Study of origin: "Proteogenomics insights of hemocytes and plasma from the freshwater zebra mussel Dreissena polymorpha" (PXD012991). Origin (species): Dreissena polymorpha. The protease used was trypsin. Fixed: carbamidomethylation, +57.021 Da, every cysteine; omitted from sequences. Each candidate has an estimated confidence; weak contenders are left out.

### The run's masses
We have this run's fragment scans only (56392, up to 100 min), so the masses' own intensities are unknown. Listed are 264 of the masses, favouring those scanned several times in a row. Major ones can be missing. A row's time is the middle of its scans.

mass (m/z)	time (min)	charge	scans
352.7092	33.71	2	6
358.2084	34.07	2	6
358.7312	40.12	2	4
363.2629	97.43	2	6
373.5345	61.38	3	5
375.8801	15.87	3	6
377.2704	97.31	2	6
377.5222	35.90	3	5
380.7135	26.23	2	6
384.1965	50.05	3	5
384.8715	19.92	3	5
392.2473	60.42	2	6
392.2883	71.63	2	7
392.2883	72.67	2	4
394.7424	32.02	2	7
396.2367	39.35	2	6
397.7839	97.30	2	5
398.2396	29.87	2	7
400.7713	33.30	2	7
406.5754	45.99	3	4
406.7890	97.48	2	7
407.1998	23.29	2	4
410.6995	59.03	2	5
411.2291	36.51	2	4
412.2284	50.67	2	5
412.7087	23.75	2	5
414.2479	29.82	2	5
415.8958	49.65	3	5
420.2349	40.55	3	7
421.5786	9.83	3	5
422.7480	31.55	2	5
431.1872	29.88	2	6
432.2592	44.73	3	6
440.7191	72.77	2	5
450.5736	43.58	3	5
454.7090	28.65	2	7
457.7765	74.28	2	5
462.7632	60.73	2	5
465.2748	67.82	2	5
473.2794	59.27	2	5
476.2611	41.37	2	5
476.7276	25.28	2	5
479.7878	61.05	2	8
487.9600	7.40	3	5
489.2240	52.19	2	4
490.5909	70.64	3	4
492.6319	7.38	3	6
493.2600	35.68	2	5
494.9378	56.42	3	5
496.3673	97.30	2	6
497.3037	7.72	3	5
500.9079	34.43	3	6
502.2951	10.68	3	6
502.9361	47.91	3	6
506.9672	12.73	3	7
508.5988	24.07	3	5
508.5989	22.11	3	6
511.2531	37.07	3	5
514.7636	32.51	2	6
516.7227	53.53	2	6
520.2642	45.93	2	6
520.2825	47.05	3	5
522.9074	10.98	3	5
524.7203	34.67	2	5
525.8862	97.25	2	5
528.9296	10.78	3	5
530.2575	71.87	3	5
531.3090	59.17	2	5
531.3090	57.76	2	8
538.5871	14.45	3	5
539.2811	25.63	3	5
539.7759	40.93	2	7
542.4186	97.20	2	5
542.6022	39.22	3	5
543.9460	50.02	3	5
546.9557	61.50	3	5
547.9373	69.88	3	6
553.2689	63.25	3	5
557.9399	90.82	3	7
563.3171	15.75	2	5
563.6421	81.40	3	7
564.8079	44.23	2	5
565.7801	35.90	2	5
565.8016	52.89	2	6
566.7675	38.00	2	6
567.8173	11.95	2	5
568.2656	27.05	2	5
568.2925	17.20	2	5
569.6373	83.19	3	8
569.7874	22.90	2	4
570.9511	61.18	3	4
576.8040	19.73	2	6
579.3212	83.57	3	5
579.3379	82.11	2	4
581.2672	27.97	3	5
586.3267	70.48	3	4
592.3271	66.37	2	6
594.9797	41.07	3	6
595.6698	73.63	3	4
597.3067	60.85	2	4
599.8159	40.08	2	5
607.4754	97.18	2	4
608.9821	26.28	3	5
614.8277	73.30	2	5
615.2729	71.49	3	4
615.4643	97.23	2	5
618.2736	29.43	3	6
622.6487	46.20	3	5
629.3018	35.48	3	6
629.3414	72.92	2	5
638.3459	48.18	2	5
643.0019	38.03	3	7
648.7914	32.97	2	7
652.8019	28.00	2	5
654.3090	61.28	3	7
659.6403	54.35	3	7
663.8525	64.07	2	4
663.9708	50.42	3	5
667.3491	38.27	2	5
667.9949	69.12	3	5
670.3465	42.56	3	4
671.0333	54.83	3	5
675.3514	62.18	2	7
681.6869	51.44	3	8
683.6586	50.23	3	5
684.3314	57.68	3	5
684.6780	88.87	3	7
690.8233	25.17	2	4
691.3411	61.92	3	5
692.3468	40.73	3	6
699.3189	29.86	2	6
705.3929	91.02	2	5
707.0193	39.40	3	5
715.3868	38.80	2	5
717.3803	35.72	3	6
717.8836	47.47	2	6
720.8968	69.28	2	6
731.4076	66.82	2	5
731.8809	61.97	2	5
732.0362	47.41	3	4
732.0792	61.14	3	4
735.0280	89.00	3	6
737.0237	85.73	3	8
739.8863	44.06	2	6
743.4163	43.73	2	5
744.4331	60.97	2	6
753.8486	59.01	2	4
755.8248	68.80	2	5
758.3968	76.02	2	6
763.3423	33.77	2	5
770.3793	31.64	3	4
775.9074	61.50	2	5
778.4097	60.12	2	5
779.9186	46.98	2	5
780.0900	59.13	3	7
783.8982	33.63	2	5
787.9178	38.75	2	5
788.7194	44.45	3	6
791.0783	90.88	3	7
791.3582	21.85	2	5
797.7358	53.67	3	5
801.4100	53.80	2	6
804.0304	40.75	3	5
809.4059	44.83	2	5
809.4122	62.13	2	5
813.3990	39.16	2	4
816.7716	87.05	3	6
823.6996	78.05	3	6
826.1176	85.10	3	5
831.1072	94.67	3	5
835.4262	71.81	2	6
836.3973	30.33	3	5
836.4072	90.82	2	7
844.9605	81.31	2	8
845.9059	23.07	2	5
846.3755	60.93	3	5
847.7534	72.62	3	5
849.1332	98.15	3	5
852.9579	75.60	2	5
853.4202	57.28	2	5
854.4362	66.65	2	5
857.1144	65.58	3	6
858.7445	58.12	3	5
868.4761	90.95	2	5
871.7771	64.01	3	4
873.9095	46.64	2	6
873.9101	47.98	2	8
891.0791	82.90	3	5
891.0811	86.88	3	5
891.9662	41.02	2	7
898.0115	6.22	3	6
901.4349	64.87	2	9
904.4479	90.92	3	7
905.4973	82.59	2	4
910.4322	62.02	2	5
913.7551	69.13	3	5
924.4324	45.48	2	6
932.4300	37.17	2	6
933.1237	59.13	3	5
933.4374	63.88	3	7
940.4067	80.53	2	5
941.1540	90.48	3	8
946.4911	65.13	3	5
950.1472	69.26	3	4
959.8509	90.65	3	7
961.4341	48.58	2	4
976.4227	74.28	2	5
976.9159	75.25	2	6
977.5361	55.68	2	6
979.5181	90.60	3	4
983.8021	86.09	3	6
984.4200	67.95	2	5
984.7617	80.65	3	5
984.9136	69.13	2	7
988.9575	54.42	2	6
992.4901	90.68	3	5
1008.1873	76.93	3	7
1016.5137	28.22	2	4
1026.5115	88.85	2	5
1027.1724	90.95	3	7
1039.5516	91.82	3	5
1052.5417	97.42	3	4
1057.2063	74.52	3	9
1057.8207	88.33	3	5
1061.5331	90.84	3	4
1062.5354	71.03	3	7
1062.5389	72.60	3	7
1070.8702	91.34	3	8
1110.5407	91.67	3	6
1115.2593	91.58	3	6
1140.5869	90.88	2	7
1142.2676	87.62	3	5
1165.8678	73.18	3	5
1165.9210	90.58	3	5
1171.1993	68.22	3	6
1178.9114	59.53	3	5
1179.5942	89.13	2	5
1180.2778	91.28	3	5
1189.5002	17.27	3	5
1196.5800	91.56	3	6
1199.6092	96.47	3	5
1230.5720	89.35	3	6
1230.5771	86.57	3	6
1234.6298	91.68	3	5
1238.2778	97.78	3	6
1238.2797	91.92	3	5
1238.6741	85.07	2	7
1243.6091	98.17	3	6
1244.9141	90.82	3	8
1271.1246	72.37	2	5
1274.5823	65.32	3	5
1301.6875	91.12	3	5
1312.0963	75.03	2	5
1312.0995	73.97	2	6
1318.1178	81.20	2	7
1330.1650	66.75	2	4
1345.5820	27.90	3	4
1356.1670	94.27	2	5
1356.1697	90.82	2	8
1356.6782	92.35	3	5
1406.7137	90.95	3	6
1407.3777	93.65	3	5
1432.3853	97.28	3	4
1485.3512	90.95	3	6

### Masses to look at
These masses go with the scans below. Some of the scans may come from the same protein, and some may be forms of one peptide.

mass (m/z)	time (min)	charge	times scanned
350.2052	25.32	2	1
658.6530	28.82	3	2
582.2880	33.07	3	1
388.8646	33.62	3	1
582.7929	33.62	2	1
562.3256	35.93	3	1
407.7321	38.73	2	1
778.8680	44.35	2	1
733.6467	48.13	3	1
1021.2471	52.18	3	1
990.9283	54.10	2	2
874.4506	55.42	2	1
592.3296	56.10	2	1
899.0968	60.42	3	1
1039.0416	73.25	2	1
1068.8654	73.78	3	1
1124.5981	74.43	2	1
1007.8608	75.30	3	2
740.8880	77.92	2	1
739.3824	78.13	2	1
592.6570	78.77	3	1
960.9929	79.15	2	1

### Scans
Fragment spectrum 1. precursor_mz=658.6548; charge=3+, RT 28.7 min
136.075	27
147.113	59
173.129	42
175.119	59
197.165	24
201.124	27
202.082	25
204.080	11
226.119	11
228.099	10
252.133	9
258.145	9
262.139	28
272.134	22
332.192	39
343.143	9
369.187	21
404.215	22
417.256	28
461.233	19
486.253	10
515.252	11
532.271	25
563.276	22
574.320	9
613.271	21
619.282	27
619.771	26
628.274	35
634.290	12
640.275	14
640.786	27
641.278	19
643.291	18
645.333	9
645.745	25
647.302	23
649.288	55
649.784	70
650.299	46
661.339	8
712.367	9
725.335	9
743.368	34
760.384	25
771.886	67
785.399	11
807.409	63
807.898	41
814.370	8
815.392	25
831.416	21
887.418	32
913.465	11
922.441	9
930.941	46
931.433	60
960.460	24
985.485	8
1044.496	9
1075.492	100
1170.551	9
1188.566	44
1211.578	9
Putative peptide: ISCAGPQTYREHLEGQK [near certain, 99%]
Interpreted peaks: 136.08 = immonium Y | 147.11 = y1 | 173.13 = a2 | 201.12 = b2 | 226.12 = AGP internal | 258.15 = y2-NH3 | 332.19 = y3 | 343.14 = b3-H2O | 461.23 = y4 | 574.32 = y5 | 743.37 = y12^2 | 771.89 = y13^2 | 807.41 = y14^2 | 887.42 = y15^2 | 930.94 = y16^2

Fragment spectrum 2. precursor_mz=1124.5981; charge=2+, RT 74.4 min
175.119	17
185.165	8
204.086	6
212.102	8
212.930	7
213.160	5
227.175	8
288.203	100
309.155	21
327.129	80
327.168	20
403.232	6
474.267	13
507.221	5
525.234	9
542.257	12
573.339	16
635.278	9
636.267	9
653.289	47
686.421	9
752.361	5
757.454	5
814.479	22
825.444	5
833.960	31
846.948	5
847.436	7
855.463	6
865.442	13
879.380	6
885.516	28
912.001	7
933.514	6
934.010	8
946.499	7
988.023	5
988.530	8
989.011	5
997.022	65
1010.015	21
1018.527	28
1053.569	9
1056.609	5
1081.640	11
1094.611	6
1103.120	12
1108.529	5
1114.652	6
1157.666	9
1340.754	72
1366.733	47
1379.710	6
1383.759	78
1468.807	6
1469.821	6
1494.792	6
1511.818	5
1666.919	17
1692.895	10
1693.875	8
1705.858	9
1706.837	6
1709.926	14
Putative peptide: VLPGGDPTQPETK(carb)AGAIVADIR [very likely, 90%]
Interpreted peaks: 175.12 = y1 | 185.17 = a2 | 212.10 = PGG internal | 213.16 = b2 | 288.20 = y2 | 309.16 = PTQ-H2O internal | 327.13 = PGGD internal | 327.17 = PTQ internal | 403.23 = y3 | 474.27 = y4 | 525.23 = PGGDPT internal | 573.34 = y5 | 686.42 = y6 | 757.45 = y7 | 814.48 = y8 | 846.95 = y16-NH3^2 | 847.44 = b9-H2O | 855.46 = y16^2 | 865.44 = b9 | 885.52 = y9 | 1010.02 = y20-NH3^2 | 1018.53 = y20^2 | 1056.61 = y10 | 1157.67 = y11 | 1366.73 = y13-NH3 | 1383.76 = y13 | 1494.79 = y14-NH3 | 1511.82 = y14 | 1692.90 = y16-NH3 | 1709.93 = y16

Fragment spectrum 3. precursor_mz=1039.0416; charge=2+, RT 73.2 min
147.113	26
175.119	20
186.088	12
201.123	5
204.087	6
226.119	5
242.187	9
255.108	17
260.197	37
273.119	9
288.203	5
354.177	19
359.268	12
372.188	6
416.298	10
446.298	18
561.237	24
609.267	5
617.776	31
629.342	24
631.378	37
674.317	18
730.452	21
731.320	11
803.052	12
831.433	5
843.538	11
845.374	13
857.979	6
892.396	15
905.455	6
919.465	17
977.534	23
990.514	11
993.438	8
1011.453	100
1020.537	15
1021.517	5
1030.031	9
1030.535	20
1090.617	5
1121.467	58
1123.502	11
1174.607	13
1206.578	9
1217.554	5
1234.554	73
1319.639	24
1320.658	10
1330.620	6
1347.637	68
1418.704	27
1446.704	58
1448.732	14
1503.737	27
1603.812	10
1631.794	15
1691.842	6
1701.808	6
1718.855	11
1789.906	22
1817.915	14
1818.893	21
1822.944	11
Putative peptide: RGEMQENFEIIVGQSVLK [near certain, 99%]
Interpreted peaks: 147.11 = y1 | 186.09 = GQ internal | 242.19 = y2-H2O | 255.11 = GQS-H2O internal | 260.20 = y2 | 273.12 = GQS internal | 359.27 = y3 | 372.19 = VGQS internal | 446.30 = y4 | 561.24 = b9^2 | 609.27 = b10-NH3^2 | 617.78 = b10^2 | 631.38 = y6 | 674.32 = b11^2 | 730.45 = y7 | 731.32 = b6 | 843.54 = y8 | 845.37 = b7 | 1030.03 = parent-H2O^2 | 1030.54 = parent-NH3^2 | 1121.47 = b9 | 1234.55 = b10 | 1319.64 = a11 | 1330.62 = b11-NH3 | 1347.64 = b11 | 1418.70 = a12 | 1446.70 = b12 | 1503.74 = b13 | 1631.79 = b14 | 1701.81 = b15-NH3 | 1817.92 = b16

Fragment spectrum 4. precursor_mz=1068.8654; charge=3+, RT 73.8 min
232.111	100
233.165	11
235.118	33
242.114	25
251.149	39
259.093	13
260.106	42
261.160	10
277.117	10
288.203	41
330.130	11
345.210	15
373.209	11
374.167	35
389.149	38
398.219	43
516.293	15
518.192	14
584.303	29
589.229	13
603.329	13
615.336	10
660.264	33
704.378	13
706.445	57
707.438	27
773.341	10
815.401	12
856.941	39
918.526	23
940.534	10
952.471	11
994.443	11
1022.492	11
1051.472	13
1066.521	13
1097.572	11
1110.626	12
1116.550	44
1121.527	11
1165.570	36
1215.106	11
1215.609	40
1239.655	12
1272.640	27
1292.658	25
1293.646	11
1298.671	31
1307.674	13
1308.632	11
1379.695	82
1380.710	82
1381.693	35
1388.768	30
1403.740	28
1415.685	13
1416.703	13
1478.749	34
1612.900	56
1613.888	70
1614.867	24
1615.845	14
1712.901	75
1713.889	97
Putative peptide: CVEEAAIVVTNSSEPHVSCTITLTSPIMR isolated at M+3 [very likely, 90%] / CVEEAAIVVTN(deam)SSEPHVSCTITLTSPIMR isolated at M+2 [long shot, 5%]
A deamidated peptide is hard to tell from a heavier isotope of the unmodified one.
Interpreted peaks, taking the likeliest candidate: 232.11 = a2 | 260.11 = b2 | 330.13 = EEA internal | 389.15 = b3 | 516.29 = y4 | 518.19 = b4 | 589.23 = b5 | 603.33 = y5 | 660.26 = b6 | 704.38 = y6 | 773.34 = b7 | 856.94 = y15^2 | 918.53 = y8 | 1165.57 = y21^2 | 1215.11 = y22^2 | 1215.61 = y22^2 iso1 | 1292.66 = y11 | 1298.67 = y24-NH3^2 | 1379.70 = y12 | 1478.75 = y13 | 1615.85 = y14 | 1712.90 = y15

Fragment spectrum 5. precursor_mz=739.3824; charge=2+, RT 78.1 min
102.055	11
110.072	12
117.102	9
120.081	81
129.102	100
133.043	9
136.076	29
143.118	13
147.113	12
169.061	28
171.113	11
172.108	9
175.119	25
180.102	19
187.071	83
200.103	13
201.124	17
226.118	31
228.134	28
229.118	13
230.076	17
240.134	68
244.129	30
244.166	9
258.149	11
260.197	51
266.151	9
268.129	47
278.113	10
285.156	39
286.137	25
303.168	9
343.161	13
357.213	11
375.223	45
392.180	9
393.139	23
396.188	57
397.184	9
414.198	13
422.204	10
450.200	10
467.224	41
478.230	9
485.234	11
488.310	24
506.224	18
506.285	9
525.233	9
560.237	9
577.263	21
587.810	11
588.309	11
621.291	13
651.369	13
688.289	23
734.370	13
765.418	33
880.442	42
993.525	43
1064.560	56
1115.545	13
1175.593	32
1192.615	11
Putative peptide: EGVQALDNYLDKL [near certain, 99%]
Interpreted peaks: 102.06 = a1 | 136.08 = immonium Y | 169.06 = b2-H2O | 172.11 = QA-CO internal | 187.07 = b2 | 200.10 = QA internal | 201.12 = LD-CO internal | 228.13 = VQ internal | 229.12 = LD internal | 230.08 = DN internal | 244.13 = DK internal | 260.20 = y2 | 268.13 = b3-H2O | 278.11 = NY internal | 285.16 = GVQ internal | 286.14 = b3 | 343.16 = LDN internal | 357.21 = y3-H2O | 375.22 = y3 | 392.18 = YLD internal | 393.14 = DNY internal | 396.19 = b4-H2O | 414.20 = b4 | 467.22 = b5-H2O | 485.23 = b5 | 488.31 = y4 | 506.22 = LDNY internal | 587.81 = y10-H2O^2 | 588.31 = y10-H2O^2 iso1 | 651.37 = y5 | 765.42 = y6 | 880.44 = y7 | 993.53 = y8 | 1064.56 = y9 | 1175.59 = y10-NH3 | 1192.62 = y10

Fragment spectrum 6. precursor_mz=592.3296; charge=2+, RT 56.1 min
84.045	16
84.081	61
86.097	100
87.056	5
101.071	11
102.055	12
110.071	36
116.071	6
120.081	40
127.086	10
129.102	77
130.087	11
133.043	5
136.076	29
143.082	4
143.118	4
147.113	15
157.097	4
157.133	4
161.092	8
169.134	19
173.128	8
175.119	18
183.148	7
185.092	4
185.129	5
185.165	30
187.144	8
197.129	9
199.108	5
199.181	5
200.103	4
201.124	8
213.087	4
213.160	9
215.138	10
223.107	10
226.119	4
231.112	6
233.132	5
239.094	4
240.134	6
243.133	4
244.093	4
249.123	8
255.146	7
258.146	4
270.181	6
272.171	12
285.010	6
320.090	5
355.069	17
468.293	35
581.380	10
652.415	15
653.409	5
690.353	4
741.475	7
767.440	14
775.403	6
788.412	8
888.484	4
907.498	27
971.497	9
Putative peptide: VLGM(ox)DALPVPR [near certain, 99%]
Interpreted peaks: 86.10 = immonium L/I | 175.12 = y1 | 185.17 = a2 | 213.16 = b2 | 255.15 = y2-NH3 | 270.18 = b3 | 272.17 = y2 | 320.09 = GM(ox)D internal | 468.29 = y4 | 581.38 = y5 | 652.42 = y6 | 767.44 = y7 | 907.50 = y9-CH4SO | 971.50 = y9

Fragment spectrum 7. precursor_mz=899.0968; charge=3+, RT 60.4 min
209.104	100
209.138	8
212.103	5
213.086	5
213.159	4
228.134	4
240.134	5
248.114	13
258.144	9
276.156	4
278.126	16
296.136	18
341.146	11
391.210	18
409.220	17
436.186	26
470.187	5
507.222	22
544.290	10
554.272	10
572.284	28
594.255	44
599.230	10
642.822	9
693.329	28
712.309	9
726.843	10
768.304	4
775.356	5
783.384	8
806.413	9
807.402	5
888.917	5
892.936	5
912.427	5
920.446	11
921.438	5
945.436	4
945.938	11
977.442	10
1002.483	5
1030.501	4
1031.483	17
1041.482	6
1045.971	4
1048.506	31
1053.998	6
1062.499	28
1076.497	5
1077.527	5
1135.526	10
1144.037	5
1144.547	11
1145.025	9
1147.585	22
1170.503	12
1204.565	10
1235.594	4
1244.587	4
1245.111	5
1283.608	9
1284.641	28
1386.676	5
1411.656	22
Putative peptide: HASIYPNEEELQHVQNIVSACEK [near certain, 99%]
Interpreted peaks: 209.10 = b2 | 212.10 = PN internal | 213.16 = IV internal | 228.13 = VQ internal | 258.14 = y2-H2O | 276.16 = y2 | 278.13 = b3-H2O | 296.14 = b3 | 341.15 = PNE internal | 391.21 = b4-H2O | 409.22 = b4 | 436.19 = y3 | 470.19 = PNEE internal | 507.22 = y4 | 544.29 = a5 | 554.27 = b5-H2O | 572.28 = b5 | 594.26 = y5 | 599.23 = PNEEE internal | 642.82 = y11^2 | 693.33 = y6 | 783.38 = b7 | 806.41 = y7 | 912.43 = b8 | 920.45 = y8 | 945.44 = b16^2 | 1030.50 = y9-H2O | 1031.48 = y9-NH3 | 1041.48 = b9 | 1048.51 = y9 | 1054.00 = y18-NH3^2 | 1062.50 = y18^2 | 1135.53 = y19-NH3^2 | 1144.04 = y19^2 | 1144.55 = y19^2 iso1 | 1147.59 = y10 | 1170.50 = b10 | 1235.59 = y21-NH3^2 | 1283.61 = b11 | 1284.64 = y11 | 1411.66 = b12

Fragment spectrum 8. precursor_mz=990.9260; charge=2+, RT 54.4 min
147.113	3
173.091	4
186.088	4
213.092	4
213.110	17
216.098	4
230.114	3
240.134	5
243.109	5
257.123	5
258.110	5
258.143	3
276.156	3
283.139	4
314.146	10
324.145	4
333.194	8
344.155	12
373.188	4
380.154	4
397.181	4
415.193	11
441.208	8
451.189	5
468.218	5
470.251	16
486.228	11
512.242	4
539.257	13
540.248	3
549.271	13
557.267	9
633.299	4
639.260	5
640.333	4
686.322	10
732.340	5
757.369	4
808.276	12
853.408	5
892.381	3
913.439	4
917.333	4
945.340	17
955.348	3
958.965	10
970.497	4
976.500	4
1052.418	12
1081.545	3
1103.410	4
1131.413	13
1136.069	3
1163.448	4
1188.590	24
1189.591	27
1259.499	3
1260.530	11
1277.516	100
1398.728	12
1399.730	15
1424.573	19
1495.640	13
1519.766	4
Putative peptide: AATGGQAFPQCCFDHWK [near certain, 99%]
Interpreted peaks: 147.11 = y1 | 173.09 = AT internal | 186.09 = GQ internal | 216.10 = TGG internal | 230.11 = ATG internal | 243.11 = GGQ internal | 257.12 = GQA internal | 283.14 = b4-H2O | 314.15 = GGQA internal | 324.15 = HW internal | 333.19 = y2 | 344.16 = TGGQ internal | 373.19 = FPQ internal | 468.22 = b6-H2O | 470.25 = y3 | 486.23 = b6 | 539.26 = b7-H2O | 540.25 = b7-NH3 | 557.27 = b7 | 639.26 = y9^2 | 686.32 = b8-H2O | 732.34 = y5 | 808.28 = PQCCFD internal | 892.38 = y6 | 1052.42 = y7 | 1163.45 = y8-NH3 | 1259.50 = y9-H2O | 1277.52 = y9 | 1424.57 = y10 | 1495.64 = y11

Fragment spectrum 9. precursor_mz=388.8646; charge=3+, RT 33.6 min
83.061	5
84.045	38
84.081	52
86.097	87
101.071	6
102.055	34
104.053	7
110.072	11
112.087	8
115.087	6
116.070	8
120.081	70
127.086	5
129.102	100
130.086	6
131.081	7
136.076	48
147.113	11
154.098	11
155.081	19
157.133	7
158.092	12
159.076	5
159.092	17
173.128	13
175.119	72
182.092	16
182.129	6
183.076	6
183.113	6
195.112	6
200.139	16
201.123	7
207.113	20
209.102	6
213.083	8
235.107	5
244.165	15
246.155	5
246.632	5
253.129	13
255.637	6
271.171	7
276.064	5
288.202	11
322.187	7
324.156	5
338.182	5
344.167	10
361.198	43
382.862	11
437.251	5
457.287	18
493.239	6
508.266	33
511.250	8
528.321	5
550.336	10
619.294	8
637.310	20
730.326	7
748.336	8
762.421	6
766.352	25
Putative peptide: QAAKEEFWR [near certain, 99%]
Interpreted peaks: 84.05 = immonium E-H2O | 84.08 = immonium K-NH3 | 101.07 = a1 | 102.06 = immonium E | 112.09 = immonium R-NH3 | 120.08 = immonium F | 158.09 = y1-NH3 | 159.09 = immonium W | 175.12 = y1 | 182.09 = b2-H2O | 183.08 = b2-NH3 | 253.13 = b3-H2O | 255.64 = b5-H2O^2 | 361.20 = y2 | 382.86 = parent-H2O^3 | 508.27 = y3 | 511.25 = b5-NH3 | 619.29 = y4-H2O | 637.31 = y4 | 748.34 = y5-H2O | 766.35 = y5

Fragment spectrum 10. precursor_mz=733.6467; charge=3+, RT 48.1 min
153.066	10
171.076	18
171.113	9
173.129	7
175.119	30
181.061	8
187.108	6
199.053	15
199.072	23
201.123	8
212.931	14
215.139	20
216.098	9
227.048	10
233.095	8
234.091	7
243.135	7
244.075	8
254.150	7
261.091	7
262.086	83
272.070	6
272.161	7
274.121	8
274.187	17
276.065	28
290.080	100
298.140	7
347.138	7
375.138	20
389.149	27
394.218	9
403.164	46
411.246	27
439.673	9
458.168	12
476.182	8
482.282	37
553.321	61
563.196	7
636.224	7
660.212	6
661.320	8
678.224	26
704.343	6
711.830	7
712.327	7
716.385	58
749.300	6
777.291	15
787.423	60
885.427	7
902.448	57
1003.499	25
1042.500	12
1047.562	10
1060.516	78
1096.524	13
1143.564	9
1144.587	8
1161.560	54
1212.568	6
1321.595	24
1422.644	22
Putative peptide: CELCDVTCTGTDAYAAHVR [near certain, 99%]
Interpreted peaks: 173.13 = VT-CO internal | 175.12 = y1 | 201.12 = VT internal | 215.14 = EL-CO internal | 243.14 = EL internal | 262.09 = a2 | 272.07 = b2-H2O | 274.12 = LC internal | 274.19 = y2 | 276.07 = CD internal | 290.08 = b2 | 389.15 = LCD internal | 394.22 = y7^2 | 403.16 = b3 | 411.25 = y3 | 476.18 = CDVT internal | 482.28 = y4 | 553.32 = y5 | 563.20 = b4 | 660.21 = b5-H2O | 678.22 = b5 | 711.83 = y13^2 | 712.33 = y13^2 iso1 | 716.39 = y6 | 749.30 = a6 | 777.29 = b6 | 787.42 = y7 | 885.43 = y8-NH3 | 902.45 = y8 | 1003.50 = y9 | 1042.50 = y10-H2O | 1060.52 = y10 | 1143.56 = y11-H2O | 1161.56 = y11 | 1321.60 = y12 | 1422.64 = y13

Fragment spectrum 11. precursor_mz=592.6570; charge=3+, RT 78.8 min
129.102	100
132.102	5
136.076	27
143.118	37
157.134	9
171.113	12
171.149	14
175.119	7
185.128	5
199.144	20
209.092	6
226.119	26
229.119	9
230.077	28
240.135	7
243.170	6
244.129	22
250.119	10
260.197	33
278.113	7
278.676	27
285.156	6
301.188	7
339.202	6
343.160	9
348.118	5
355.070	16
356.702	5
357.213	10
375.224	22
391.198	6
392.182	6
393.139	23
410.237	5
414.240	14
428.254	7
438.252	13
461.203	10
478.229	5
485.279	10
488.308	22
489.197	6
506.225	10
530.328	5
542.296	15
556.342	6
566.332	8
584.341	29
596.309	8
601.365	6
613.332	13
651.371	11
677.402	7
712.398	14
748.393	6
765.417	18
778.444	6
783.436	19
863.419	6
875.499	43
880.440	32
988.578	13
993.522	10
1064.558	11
Compared with scan 5, the neutral mass is about 298.20 Da heavier. Recurring here: scan 5's y2, y3, y4, y5, y6, y7, y8 and y9. Moved by the same mass: scan 5's b2 to 485.28 (b5 here), b3 to 584.34 (b6 here), b4 to 712.40 (b7 here), b5 to 783.44 (b8 here).
Putative peptide: GLKEGVQALDNYLDKL [near certain, 99%]
Interpreted peaks: 132.10 = y1 | 136.08 = immonium Y | 143.12 = a2 | 171.11 = b2 | 243.17 = y2-NH3 | 260.20 = y2 | 285.16 = GVQ internal | 343.16 = LDN internal | 356.70 = b7^2 | 357.21 = y3-H2O | 375.22 = y3 | 391.20 = NYL internal | 392.18 = YLD internal | 393.14 = DNY internal | 410.24 = b4-H2O | 428.25 = b4 | 485.28 = b5 | 488.31 = y4 | 506.23 = LDNY internal | 556.34 = a6 | 566.33 = b6-H2O | 584.34 = b6 | 651.37 = y5 | 712.40 = b7 | 748.39 = y6-NH3 | 765.42 = y6 | 783.44 = b8 | 863.42 = y7-NH3 | 880.44 = y7 | 993.52 = y8 | 1064.56 = y9

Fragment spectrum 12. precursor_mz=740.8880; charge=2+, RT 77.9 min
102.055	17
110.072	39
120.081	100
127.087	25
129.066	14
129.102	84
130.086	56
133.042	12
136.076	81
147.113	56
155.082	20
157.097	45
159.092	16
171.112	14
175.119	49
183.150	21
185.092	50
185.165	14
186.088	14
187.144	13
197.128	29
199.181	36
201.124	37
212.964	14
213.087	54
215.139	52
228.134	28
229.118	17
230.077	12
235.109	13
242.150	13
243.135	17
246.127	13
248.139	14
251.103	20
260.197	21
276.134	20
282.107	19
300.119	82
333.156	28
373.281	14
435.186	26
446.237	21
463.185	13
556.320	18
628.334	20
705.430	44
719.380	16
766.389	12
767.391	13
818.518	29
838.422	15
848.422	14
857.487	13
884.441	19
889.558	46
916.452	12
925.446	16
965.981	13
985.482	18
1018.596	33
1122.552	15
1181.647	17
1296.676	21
Putative peptide: SPDYEALGFQLIK [near certain, 99%]
Interpreted peaks: 102.06 = immonium E | 120.08 = immonium F | 129.10 = y1-H2O | 130.09 = y1-NH3 | 136.08 = immonium Y | 147.11 = y1 | 157.10 = a2 | 171.11 = LG internal | 185.09 = b2 | 213.09 = PD internal | 242.15 = QL internal | 248.14 = FQ-CO internal | 260.20 = y2 | 276.13 = FQ internal | 282.11 = b3-H2O | 300.12 = b3 | 333.16 = GFQ internal | 373.28 = y3 | 435.19 = a4 | 446.24 = LGFQ internal | 463.19 = b4 | 705.43 = y6 | 818.52 = y7 | 889.56 = y8 | 1018.60 = y9 | 1181.65 = y10 | 1296.68 = y11

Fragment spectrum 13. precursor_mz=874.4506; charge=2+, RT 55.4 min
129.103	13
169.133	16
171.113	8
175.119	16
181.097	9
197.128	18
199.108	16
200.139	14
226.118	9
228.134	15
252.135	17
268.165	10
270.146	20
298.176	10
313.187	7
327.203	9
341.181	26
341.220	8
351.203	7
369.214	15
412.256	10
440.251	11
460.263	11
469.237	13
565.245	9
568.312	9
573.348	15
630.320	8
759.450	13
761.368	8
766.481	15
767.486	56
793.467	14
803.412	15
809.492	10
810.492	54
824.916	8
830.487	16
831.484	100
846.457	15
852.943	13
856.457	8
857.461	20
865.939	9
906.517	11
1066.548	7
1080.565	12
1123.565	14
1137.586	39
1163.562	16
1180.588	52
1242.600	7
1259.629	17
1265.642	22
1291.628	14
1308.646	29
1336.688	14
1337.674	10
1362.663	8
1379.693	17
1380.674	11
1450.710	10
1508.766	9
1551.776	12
Putative peptide: VPTAAQGGCFSVLNK(carb)R [very likely, 90%]
Interpreted peaks: 169.13 = a2 | 175.12 = y1 | 197.13 = b2 | 252.14 = PTA-H2O internal | 270.15 = PTA internal | 298.18 = b3 | 327.20 = VLN internal | 341.18 = PTAA internal | 341.22 = a4 | 351.20 = b4-H2O | 369.21 = b4 | 412.26 = a5 | 440.25 = b5 | 460.26 = y3 | 568.31 = b6 | 573.35 = y4 | 759.45 = y6 | 824.92 = y15^2 | 865.94 = parent-NH3^2 | 906.52 = y7 | 1066.55 = y8 | 1123.57 = y9 | 1163.56 = y10-NH3 | 1180.59 = y10 | 1291.63 = y11-NH3 | 1308.65 = y11 | 1362.66 = y12-NH3 | 1379.69 = y12 | 1450.71 = y13 | 1551.78 = y14

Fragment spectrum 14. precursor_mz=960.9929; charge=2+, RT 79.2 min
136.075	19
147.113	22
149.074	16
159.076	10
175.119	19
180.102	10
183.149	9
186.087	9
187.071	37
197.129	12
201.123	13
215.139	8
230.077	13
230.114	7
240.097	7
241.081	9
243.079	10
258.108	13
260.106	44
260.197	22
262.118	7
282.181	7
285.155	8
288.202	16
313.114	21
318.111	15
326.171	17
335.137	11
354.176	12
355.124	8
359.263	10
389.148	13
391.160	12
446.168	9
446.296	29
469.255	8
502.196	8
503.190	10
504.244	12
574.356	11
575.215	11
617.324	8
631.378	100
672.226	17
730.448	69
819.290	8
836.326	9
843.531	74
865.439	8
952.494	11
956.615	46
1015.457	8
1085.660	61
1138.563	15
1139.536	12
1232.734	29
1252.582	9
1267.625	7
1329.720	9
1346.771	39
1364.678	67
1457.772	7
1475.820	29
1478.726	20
Compared with scan 3, this peptide measures about 156.10 Da lighter. Shared peaks include scan 3's y1, y2, y3, y4, y6, y7 and y8. Shifted by that mass: scan 3's b6 to 575.22 (b5 here).
Putative peptide: GEMQENFEIIVGQSVLK [near certain, 99%]
Interpreted peaks: 147.11 = y1 | 159.08 = a2 | 186.09 = GQ internal | 187.07 = b2 | 230.11 = QE-CO internal | 240.10 = QE-H2O internal | 258.11 = QE internal | 260.11 = MQ internal | 260.20 = y2 | 262.12 = NF internal | 285.16 = VGQ internal | 318.11 = b3 | 359.26 = y3 | 389.15 = EMQ internal | 391.16 = ENF internal | 446.17 = b4 | 446.30 = y4 | 503.19 = MQEN internal | 504.24 = NFEI internal | 574.36 = y5 | 575.22 = b5 | 631.38 = y6 | 672.23 = b6-NH3 | 730.45 = y7 | 819.29 = b7-NH3 | 836.33 = b7 | 843.53 = y8 | 956.62 = y9 | 1085.66 = y10 | 1232.73 = y11 | 1346.77 = y12 | 1475.82 = y13

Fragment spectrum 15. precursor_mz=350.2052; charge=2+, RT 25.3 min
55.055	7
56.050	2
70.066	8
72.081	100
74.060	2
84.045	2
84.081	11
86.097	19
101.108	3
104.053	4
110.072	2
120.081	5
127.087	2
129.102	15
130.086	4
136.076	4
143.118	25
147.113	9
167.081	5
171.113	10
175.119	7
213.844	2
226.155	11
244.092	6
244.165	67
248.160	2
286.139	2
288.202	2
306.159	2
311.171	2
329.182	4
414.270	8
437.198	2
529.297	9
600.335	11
Putative peptide: VADGLPK [near certain, 99%]
Interpreted peaks: 70.07 = immonium P | 72.08 = immonium V | 84.08 = immonium K-NH3 | 86.10 = immonium L/I | 101.11 = immonium K | 129.10 = y1-H2O | 130.09 = y1-NH3 | 143.12 = a2 | 147.11 = y1 | 171.11 = b2 | 226.16 = y2-H2O | 244.09 = ADG internal | 244.17 = y2 | 286.14 = b3 | 414.27 = y4 | 529.30 = y5 | 600.34 = y6

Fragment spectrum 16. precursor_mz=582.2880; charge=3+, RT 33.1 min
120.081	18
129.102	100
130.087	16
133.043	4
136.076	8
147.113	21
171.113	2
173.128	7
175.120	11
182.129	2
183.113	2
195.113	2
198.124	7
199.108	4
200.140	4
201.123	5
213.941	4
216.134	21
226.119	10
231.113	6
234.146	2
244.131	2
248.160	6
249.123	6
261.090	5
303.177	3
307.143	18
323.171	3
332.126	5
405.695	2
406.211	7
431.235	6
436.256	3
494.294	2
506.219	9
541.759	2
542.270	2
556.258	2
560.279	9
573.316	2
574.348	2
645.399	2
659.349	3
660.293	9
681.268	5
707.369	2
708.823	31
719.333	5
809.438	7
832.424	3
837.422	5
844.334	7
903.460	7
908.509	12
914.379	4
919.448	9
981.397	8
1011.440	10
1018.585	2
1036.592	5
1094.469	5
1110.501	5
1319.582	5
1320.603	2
Putative peptide: ISKPPQLHYCDVCK [near certain, 99%]
Interpreted peaks: 129.10 = y1-H2O | 130.09 = y1-NH3 | 133.04 = immonium C(cam) | 136.08 = immonium Y | 147.11 = y1 | 173.13 = a2 | 183.11 = b2-H2O | 201.12 = b2 | 307.14 = y2 | 323.17 = PPQ internal | 406.21 = y3 | 436.26 = PPQL internal | 542.27 = QLHY internal | 573.32 = PPQLH internal | 660.29 = y10^2 | 681.27 = y5 | 708.82 = y11^2 | 844.33 = y6 | 981.40 = y7 | 1094.47 = y8 | 1319.58 = y10

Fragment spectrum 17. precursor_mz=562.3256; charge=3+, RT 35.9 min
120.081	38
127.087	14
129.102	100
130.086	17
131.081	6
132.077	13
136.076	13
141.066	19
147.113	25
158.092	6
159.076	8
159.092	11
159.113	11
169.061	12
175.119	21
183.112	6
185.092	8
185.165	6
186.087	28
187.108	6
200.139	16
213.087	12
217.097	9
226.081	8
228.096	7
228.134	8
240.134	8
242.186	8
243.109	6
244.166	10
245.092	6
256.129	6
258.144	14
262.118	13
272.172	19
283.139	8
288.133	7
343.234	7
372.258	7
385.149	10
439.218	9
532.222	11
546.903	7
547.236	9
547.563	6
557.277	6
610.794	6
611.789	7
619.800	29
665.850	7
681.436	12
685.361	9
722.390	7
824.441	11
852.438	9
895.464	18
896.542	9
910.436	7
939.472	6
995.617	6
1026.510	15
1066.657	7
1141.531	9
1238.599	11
Putative peptide: ASSVSSVAVSKPAVAPVK isolated at M+1 [very likely, 90%]
Interpreted peaks: 129.10 = y1-H2O | 130.09 = y1-NH3 | 131.08 = a2 | 141.07 = b2-H2O | 147.11 = y1 | 159.08 = b2 | 228.10 = b3-H2O | 343.23 = y3 | 681.44 = y7 | 896.54 = y9 | 995.62 = y10 | 1066.66 = y11

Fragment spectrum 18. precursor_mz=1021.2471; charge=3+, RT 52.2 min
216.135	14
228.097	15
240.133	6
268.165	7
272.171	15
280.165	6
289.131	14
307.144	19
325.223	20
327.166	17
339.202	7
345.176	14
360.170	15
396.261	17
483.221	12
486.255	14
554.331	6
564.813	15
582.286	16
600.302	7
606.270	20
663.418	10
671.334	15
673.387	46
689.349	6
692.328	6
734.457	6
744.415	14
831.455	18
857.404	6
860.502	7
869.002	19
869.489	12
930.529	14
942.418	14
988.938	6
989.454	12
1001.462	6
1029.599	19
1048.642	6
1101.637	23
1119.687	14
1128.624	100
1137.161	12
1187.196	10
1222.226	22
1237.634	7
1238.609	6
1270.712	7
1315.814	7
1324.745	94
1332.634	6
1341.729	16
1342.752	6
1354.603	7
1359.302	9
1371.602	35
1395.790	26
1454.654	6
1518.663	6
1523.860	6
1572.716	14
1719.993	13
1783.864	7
Putative peptide: ASSVSSVAVSKPAVAPVKAPVPTVSAPTSVAAK isolated at M+1 [very likely, 90%]
Interpreted peaks: 216.14 = SK internal | 228.10 = b3-H2O | 268.17 = PAV internal | 325.22 = PVK internal | 327.17 = b4-H2O | 339.20 = PAVA internal | 345.18 = b4 | 396.26 = KPAV internal | 564.81 = y12^2 | 600.30 = b7-H2O | 671.33 = b8-H2O | 673.39 = y7 | 689.35 = b8 | 744.42 = y8 | 831.46 = y9 | 860.50 = y18^2 | 869.00 = b19^2 | 930.53 = y10 | 1029.60 = y22^2 | 1128.62 = y12 | 1137.16 = y24^2 | 1222.23 = y26^2 | 1270.71 = b14 | 1324.75 = y14 | 1341.73 = b15 | 1395.79 = y15 | 1523.86 = y16 | 1719.99 = y18

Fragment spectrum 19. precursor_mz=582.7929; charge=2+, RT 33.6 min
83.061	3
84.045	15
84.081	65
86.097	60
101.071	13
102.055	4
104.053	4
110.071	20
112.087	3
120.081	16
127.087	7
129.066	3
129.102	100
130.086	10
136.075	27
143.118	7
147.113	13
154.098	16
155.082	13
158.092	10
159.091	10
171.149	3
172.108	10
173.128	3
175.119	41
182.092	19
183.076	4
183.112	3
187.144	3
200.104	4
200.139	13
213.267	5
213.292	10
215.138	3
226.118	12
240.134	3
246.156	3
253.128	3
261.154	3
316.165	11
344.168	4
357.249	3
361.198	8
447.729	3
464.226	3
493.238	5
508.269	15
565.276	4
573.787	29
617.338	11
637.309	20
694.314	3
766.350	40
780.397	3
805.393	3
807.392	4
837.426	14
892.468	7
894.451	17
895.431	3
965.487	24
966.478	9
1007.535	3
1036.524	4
Same neutral mass as scan 9, at another charge and at about the same time. The peaks in common include scan 9's y1, y2, y3, y4 and y5.
Putative peptide: QAAKEEFWR [near certain, 99%]
Interpreted peaks: 84.05 = immonium E-H2O | 84.08 = immonium K-NH3 | 101.07 = a1 | 102.06 = immonium E | 112.09 = immonium R-NH3 | 120.08 = immonium F | 158.09 = y1-NH3 | 159.09 = immonium W | 172.11 = a2 | 175.12 = y1 | 182.09 = b2-H2O | 183.08 = b2-NH3 | 200.10 = b2 | 253.13 = b3-H2O | 361.20 = y2 | 447.73 = y6^2 | 508.27 = y3 | 573.79 = parent-H2O^2 | 637.31 = y4 | 766.35 = y5 | 894.45 = y6 | 965.49 = y7 | 1036.52 = y8
Probable second peptide in the scan: VNNKGQVGLGYSQNIR/3 at m/z 582.98, with 617.34 = y5 | 780.40 = y6 | 837.43 = y7 | 1007.54 = y9

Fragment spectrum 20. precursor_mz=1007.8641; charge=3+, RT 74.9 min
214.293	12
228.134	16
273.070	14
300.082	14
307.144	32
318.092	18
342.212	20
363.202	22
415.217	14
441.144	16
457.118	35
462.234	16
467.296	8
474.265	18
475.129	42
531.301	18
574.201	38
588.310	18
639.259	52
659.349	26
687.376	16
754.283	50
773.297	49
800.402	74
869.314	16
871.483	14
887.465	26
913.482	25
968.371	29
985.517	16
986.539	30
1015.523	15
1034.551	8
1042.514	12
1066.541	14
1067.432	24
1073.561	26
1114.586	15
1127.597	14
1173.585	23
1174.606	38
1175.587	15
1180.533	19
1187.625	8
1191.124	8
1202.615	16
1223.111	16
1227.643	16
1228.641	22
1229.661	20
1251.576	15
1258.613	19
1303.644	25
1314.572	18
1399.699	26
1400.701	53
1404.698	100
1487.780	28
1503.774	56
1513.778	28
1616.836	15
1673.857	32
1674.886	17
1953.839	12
Putative peptide: no peptide assigned

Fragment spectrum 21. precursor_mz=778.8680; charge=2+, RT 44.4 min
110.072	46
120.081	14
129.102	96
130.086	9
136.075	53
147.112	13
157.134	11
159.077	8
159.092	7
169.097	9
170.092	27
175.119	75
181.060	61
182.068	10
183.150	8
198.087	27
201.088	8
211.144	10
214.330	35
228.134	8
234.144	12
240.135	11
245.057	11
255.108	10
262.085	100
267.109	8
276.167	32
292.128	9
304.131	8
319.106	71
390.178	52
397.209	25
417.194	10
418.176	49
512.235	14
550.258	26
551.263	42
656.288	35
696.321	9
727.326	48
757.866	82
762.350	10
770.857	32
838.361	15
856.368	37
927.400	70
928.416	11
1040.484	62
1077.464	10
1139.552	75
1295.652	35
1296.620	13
Putative peptide: NM(ox)GVVLAEAGSDYSK [near certain, 99%]
Interpreted peaks: 129.10 = y1-H2O | 130.09 = y1-NH3 | 136.08 = immonium Y | 147.11 = y1 | 198.09 = b2-CH4SO | 201.09 = AE internal | 234.14 = y2 | 245.06 = b2-NH3 | 255.11 = b3-CH4SO | 262.09 = b2 | 304.13 = M(ox)GV internal | 319.11 = b3 | 390.18 = a4 | 397.21 = y3 | 418.18 = b4 | 512.24 = y4 | 656.29 = y6 | 727.33 = y7 | 838.36 = y8-H2O | 856.37 = y8 | 927.40 = y9 | 1040.48 = y10 | 1139.55 = y11 | 1295.65 = y13

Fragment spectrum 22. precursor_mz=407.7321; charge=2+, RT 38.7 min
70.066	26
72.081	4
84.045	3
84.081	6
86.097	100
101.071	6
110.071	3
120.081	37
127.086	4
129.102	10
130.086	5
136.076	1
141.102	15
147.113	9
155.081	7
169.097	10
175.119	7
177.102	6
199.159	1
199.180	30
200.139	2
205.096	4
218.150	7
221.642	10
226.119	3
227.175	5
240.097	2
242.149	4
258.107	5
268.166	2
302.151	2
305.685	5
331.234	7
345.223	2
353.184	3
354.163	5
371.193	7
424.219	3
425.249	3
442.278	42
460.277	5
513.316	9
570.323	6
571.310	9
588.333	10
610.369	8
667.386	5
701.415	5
Putative peptide: FGPAPGIR [near certain, 99%]
Interpreted peaks: 70.07 = immonium P | 86.10 = immonium L/I | 120.08 = immonium F | 127.09 = GP-CO internal | 141.10 = PA-CO internal | 155.08 = GP internal | 169.10 = PA internal | 175.12 = y1 | 177.10 = a2 | 205.10 = b2 | 221.64 = y4^2 | 226.12 = GPA internal | 268.17 = PGI internal | 302.15 = b3 | 305.69 = y6^2 | 345.22 = y3 | 425.25 = y4-NH3 | 442.28 = y4 | 513.32 = y5 | 610.37 = y6 | 667.39 = y7

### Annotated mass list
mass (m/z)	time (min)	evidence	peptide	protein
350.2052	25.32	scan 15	VADGLPK	DZF domain-containing protein (A0A9D4QNK2)
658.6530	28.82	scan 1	ISCAGPQTYREHLEGQK	DZF domain-containing protein (A0A9D4QNK2)
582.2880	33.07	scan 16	ISKPPQLHYCDVCK	DZF domain-containing protein (A0A9D4QNK2)
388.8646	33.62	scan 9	QAAKEEFWR	DZF domain-containing protein (A0A9D4QNK2)
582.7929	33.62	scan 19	QAAKEEFWR	DZF domain-containing protein (A0A9D4QNK2)
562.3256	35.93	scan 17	ASSVSSVAVSKPAVAPVK isolated at M+1	DZF domain-containing protein (A0A9D4QNK2)
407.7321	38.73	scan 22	FGPAPGIR	DZF domain-containing protein (A0A9D4QNK2)
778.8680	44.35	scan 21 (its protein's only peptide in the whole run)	NM(ox)GVVLAEAGSDYSK	Uncharacterized protein (A0A9D3YCU2) (rests on one peptide)
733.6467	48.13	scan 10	CELCDVTCTGTDAYAAHVR	DZF domain-containing protein (A0A9D4QNK2)
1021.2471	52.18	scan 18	ASSVSSVAVSKPAVAPVKAPVPTVSAPTSVAAK isolated at M+1	DZF domain-containing protein (A0A9D4QNK2)
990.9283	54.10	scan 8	AATGGQAFPQCCFDHWK	Elongation factor EFG domain-containing protein (A0A9D4QL98)
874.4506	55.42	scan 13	VPTAAQGGCFSVLNK(carb)R	Elongation factor EFG domain-containing protein (A0A9D4QL98)
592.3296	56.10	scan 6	VLGM(ox)DALPVPR	DZF domain-containing protein (A0A9D4QNK2)
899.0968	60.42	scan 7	HASIYPNEEELQHVQNIVSACEK	DZF domain-containing protein (A0A9D4QNK2)
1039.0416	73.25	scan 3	RGEMQENFEIIVGQSVLK	Elongation factor EFG domain-containing protein (A0A9D4QL98)
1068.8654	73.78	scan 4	CVEEAAIVVTNSSEPHVSCTITLTSPIMR isolated at M+3	DZF domain-containing protein (A0A9D4QNK2)
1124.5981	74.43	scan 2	VLPGGDPTQPETK(carb)AGAIVADIR	Elongation factor EFG domain-containing protein (A0A9D4QL98)
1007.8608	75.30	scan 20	unlabelled	-
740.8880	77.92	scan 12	SPDYEALGFQLIK	Cytosolic purine 5'-nucleotidase (A0A9D4ITP3)
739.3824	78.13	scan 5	EGVQALDNYLDKL	Elongation factor EFG domain-containing protein (A0A9D4QL98)
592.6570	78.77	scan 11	GLKEGVQALDNYLDKL	Elongation factor EFG domain-containing protein (A0A9D4QL98)
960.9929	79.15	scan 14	GEMQENFEIIVGQSVLK	Elongation factor EFG domain-containing protein (A0A9D4QL98)

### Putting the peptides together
- Scans 1, 4, 6, 7, 9, 10, 15, 16, 17, 18, 19 and 22: 11 peptides of DZF domain-containing protein (DPMN_110979, A0A9D4QNK2). These scans cover residues 220-250, 276-294, 325-357, 492-500, 541-548, 562-584, 695-701, 716-744 and 899-909 of its 949 residues.
- Scans 2, 3, 5, 8, 11, 13 and 14: 7 peptides of Elongation factor EFG domain-containing protein (DPMN_107684, A0A9D4QL98). These scans cover residues 19-52, 69-107 and 111-126 of its 126 residues.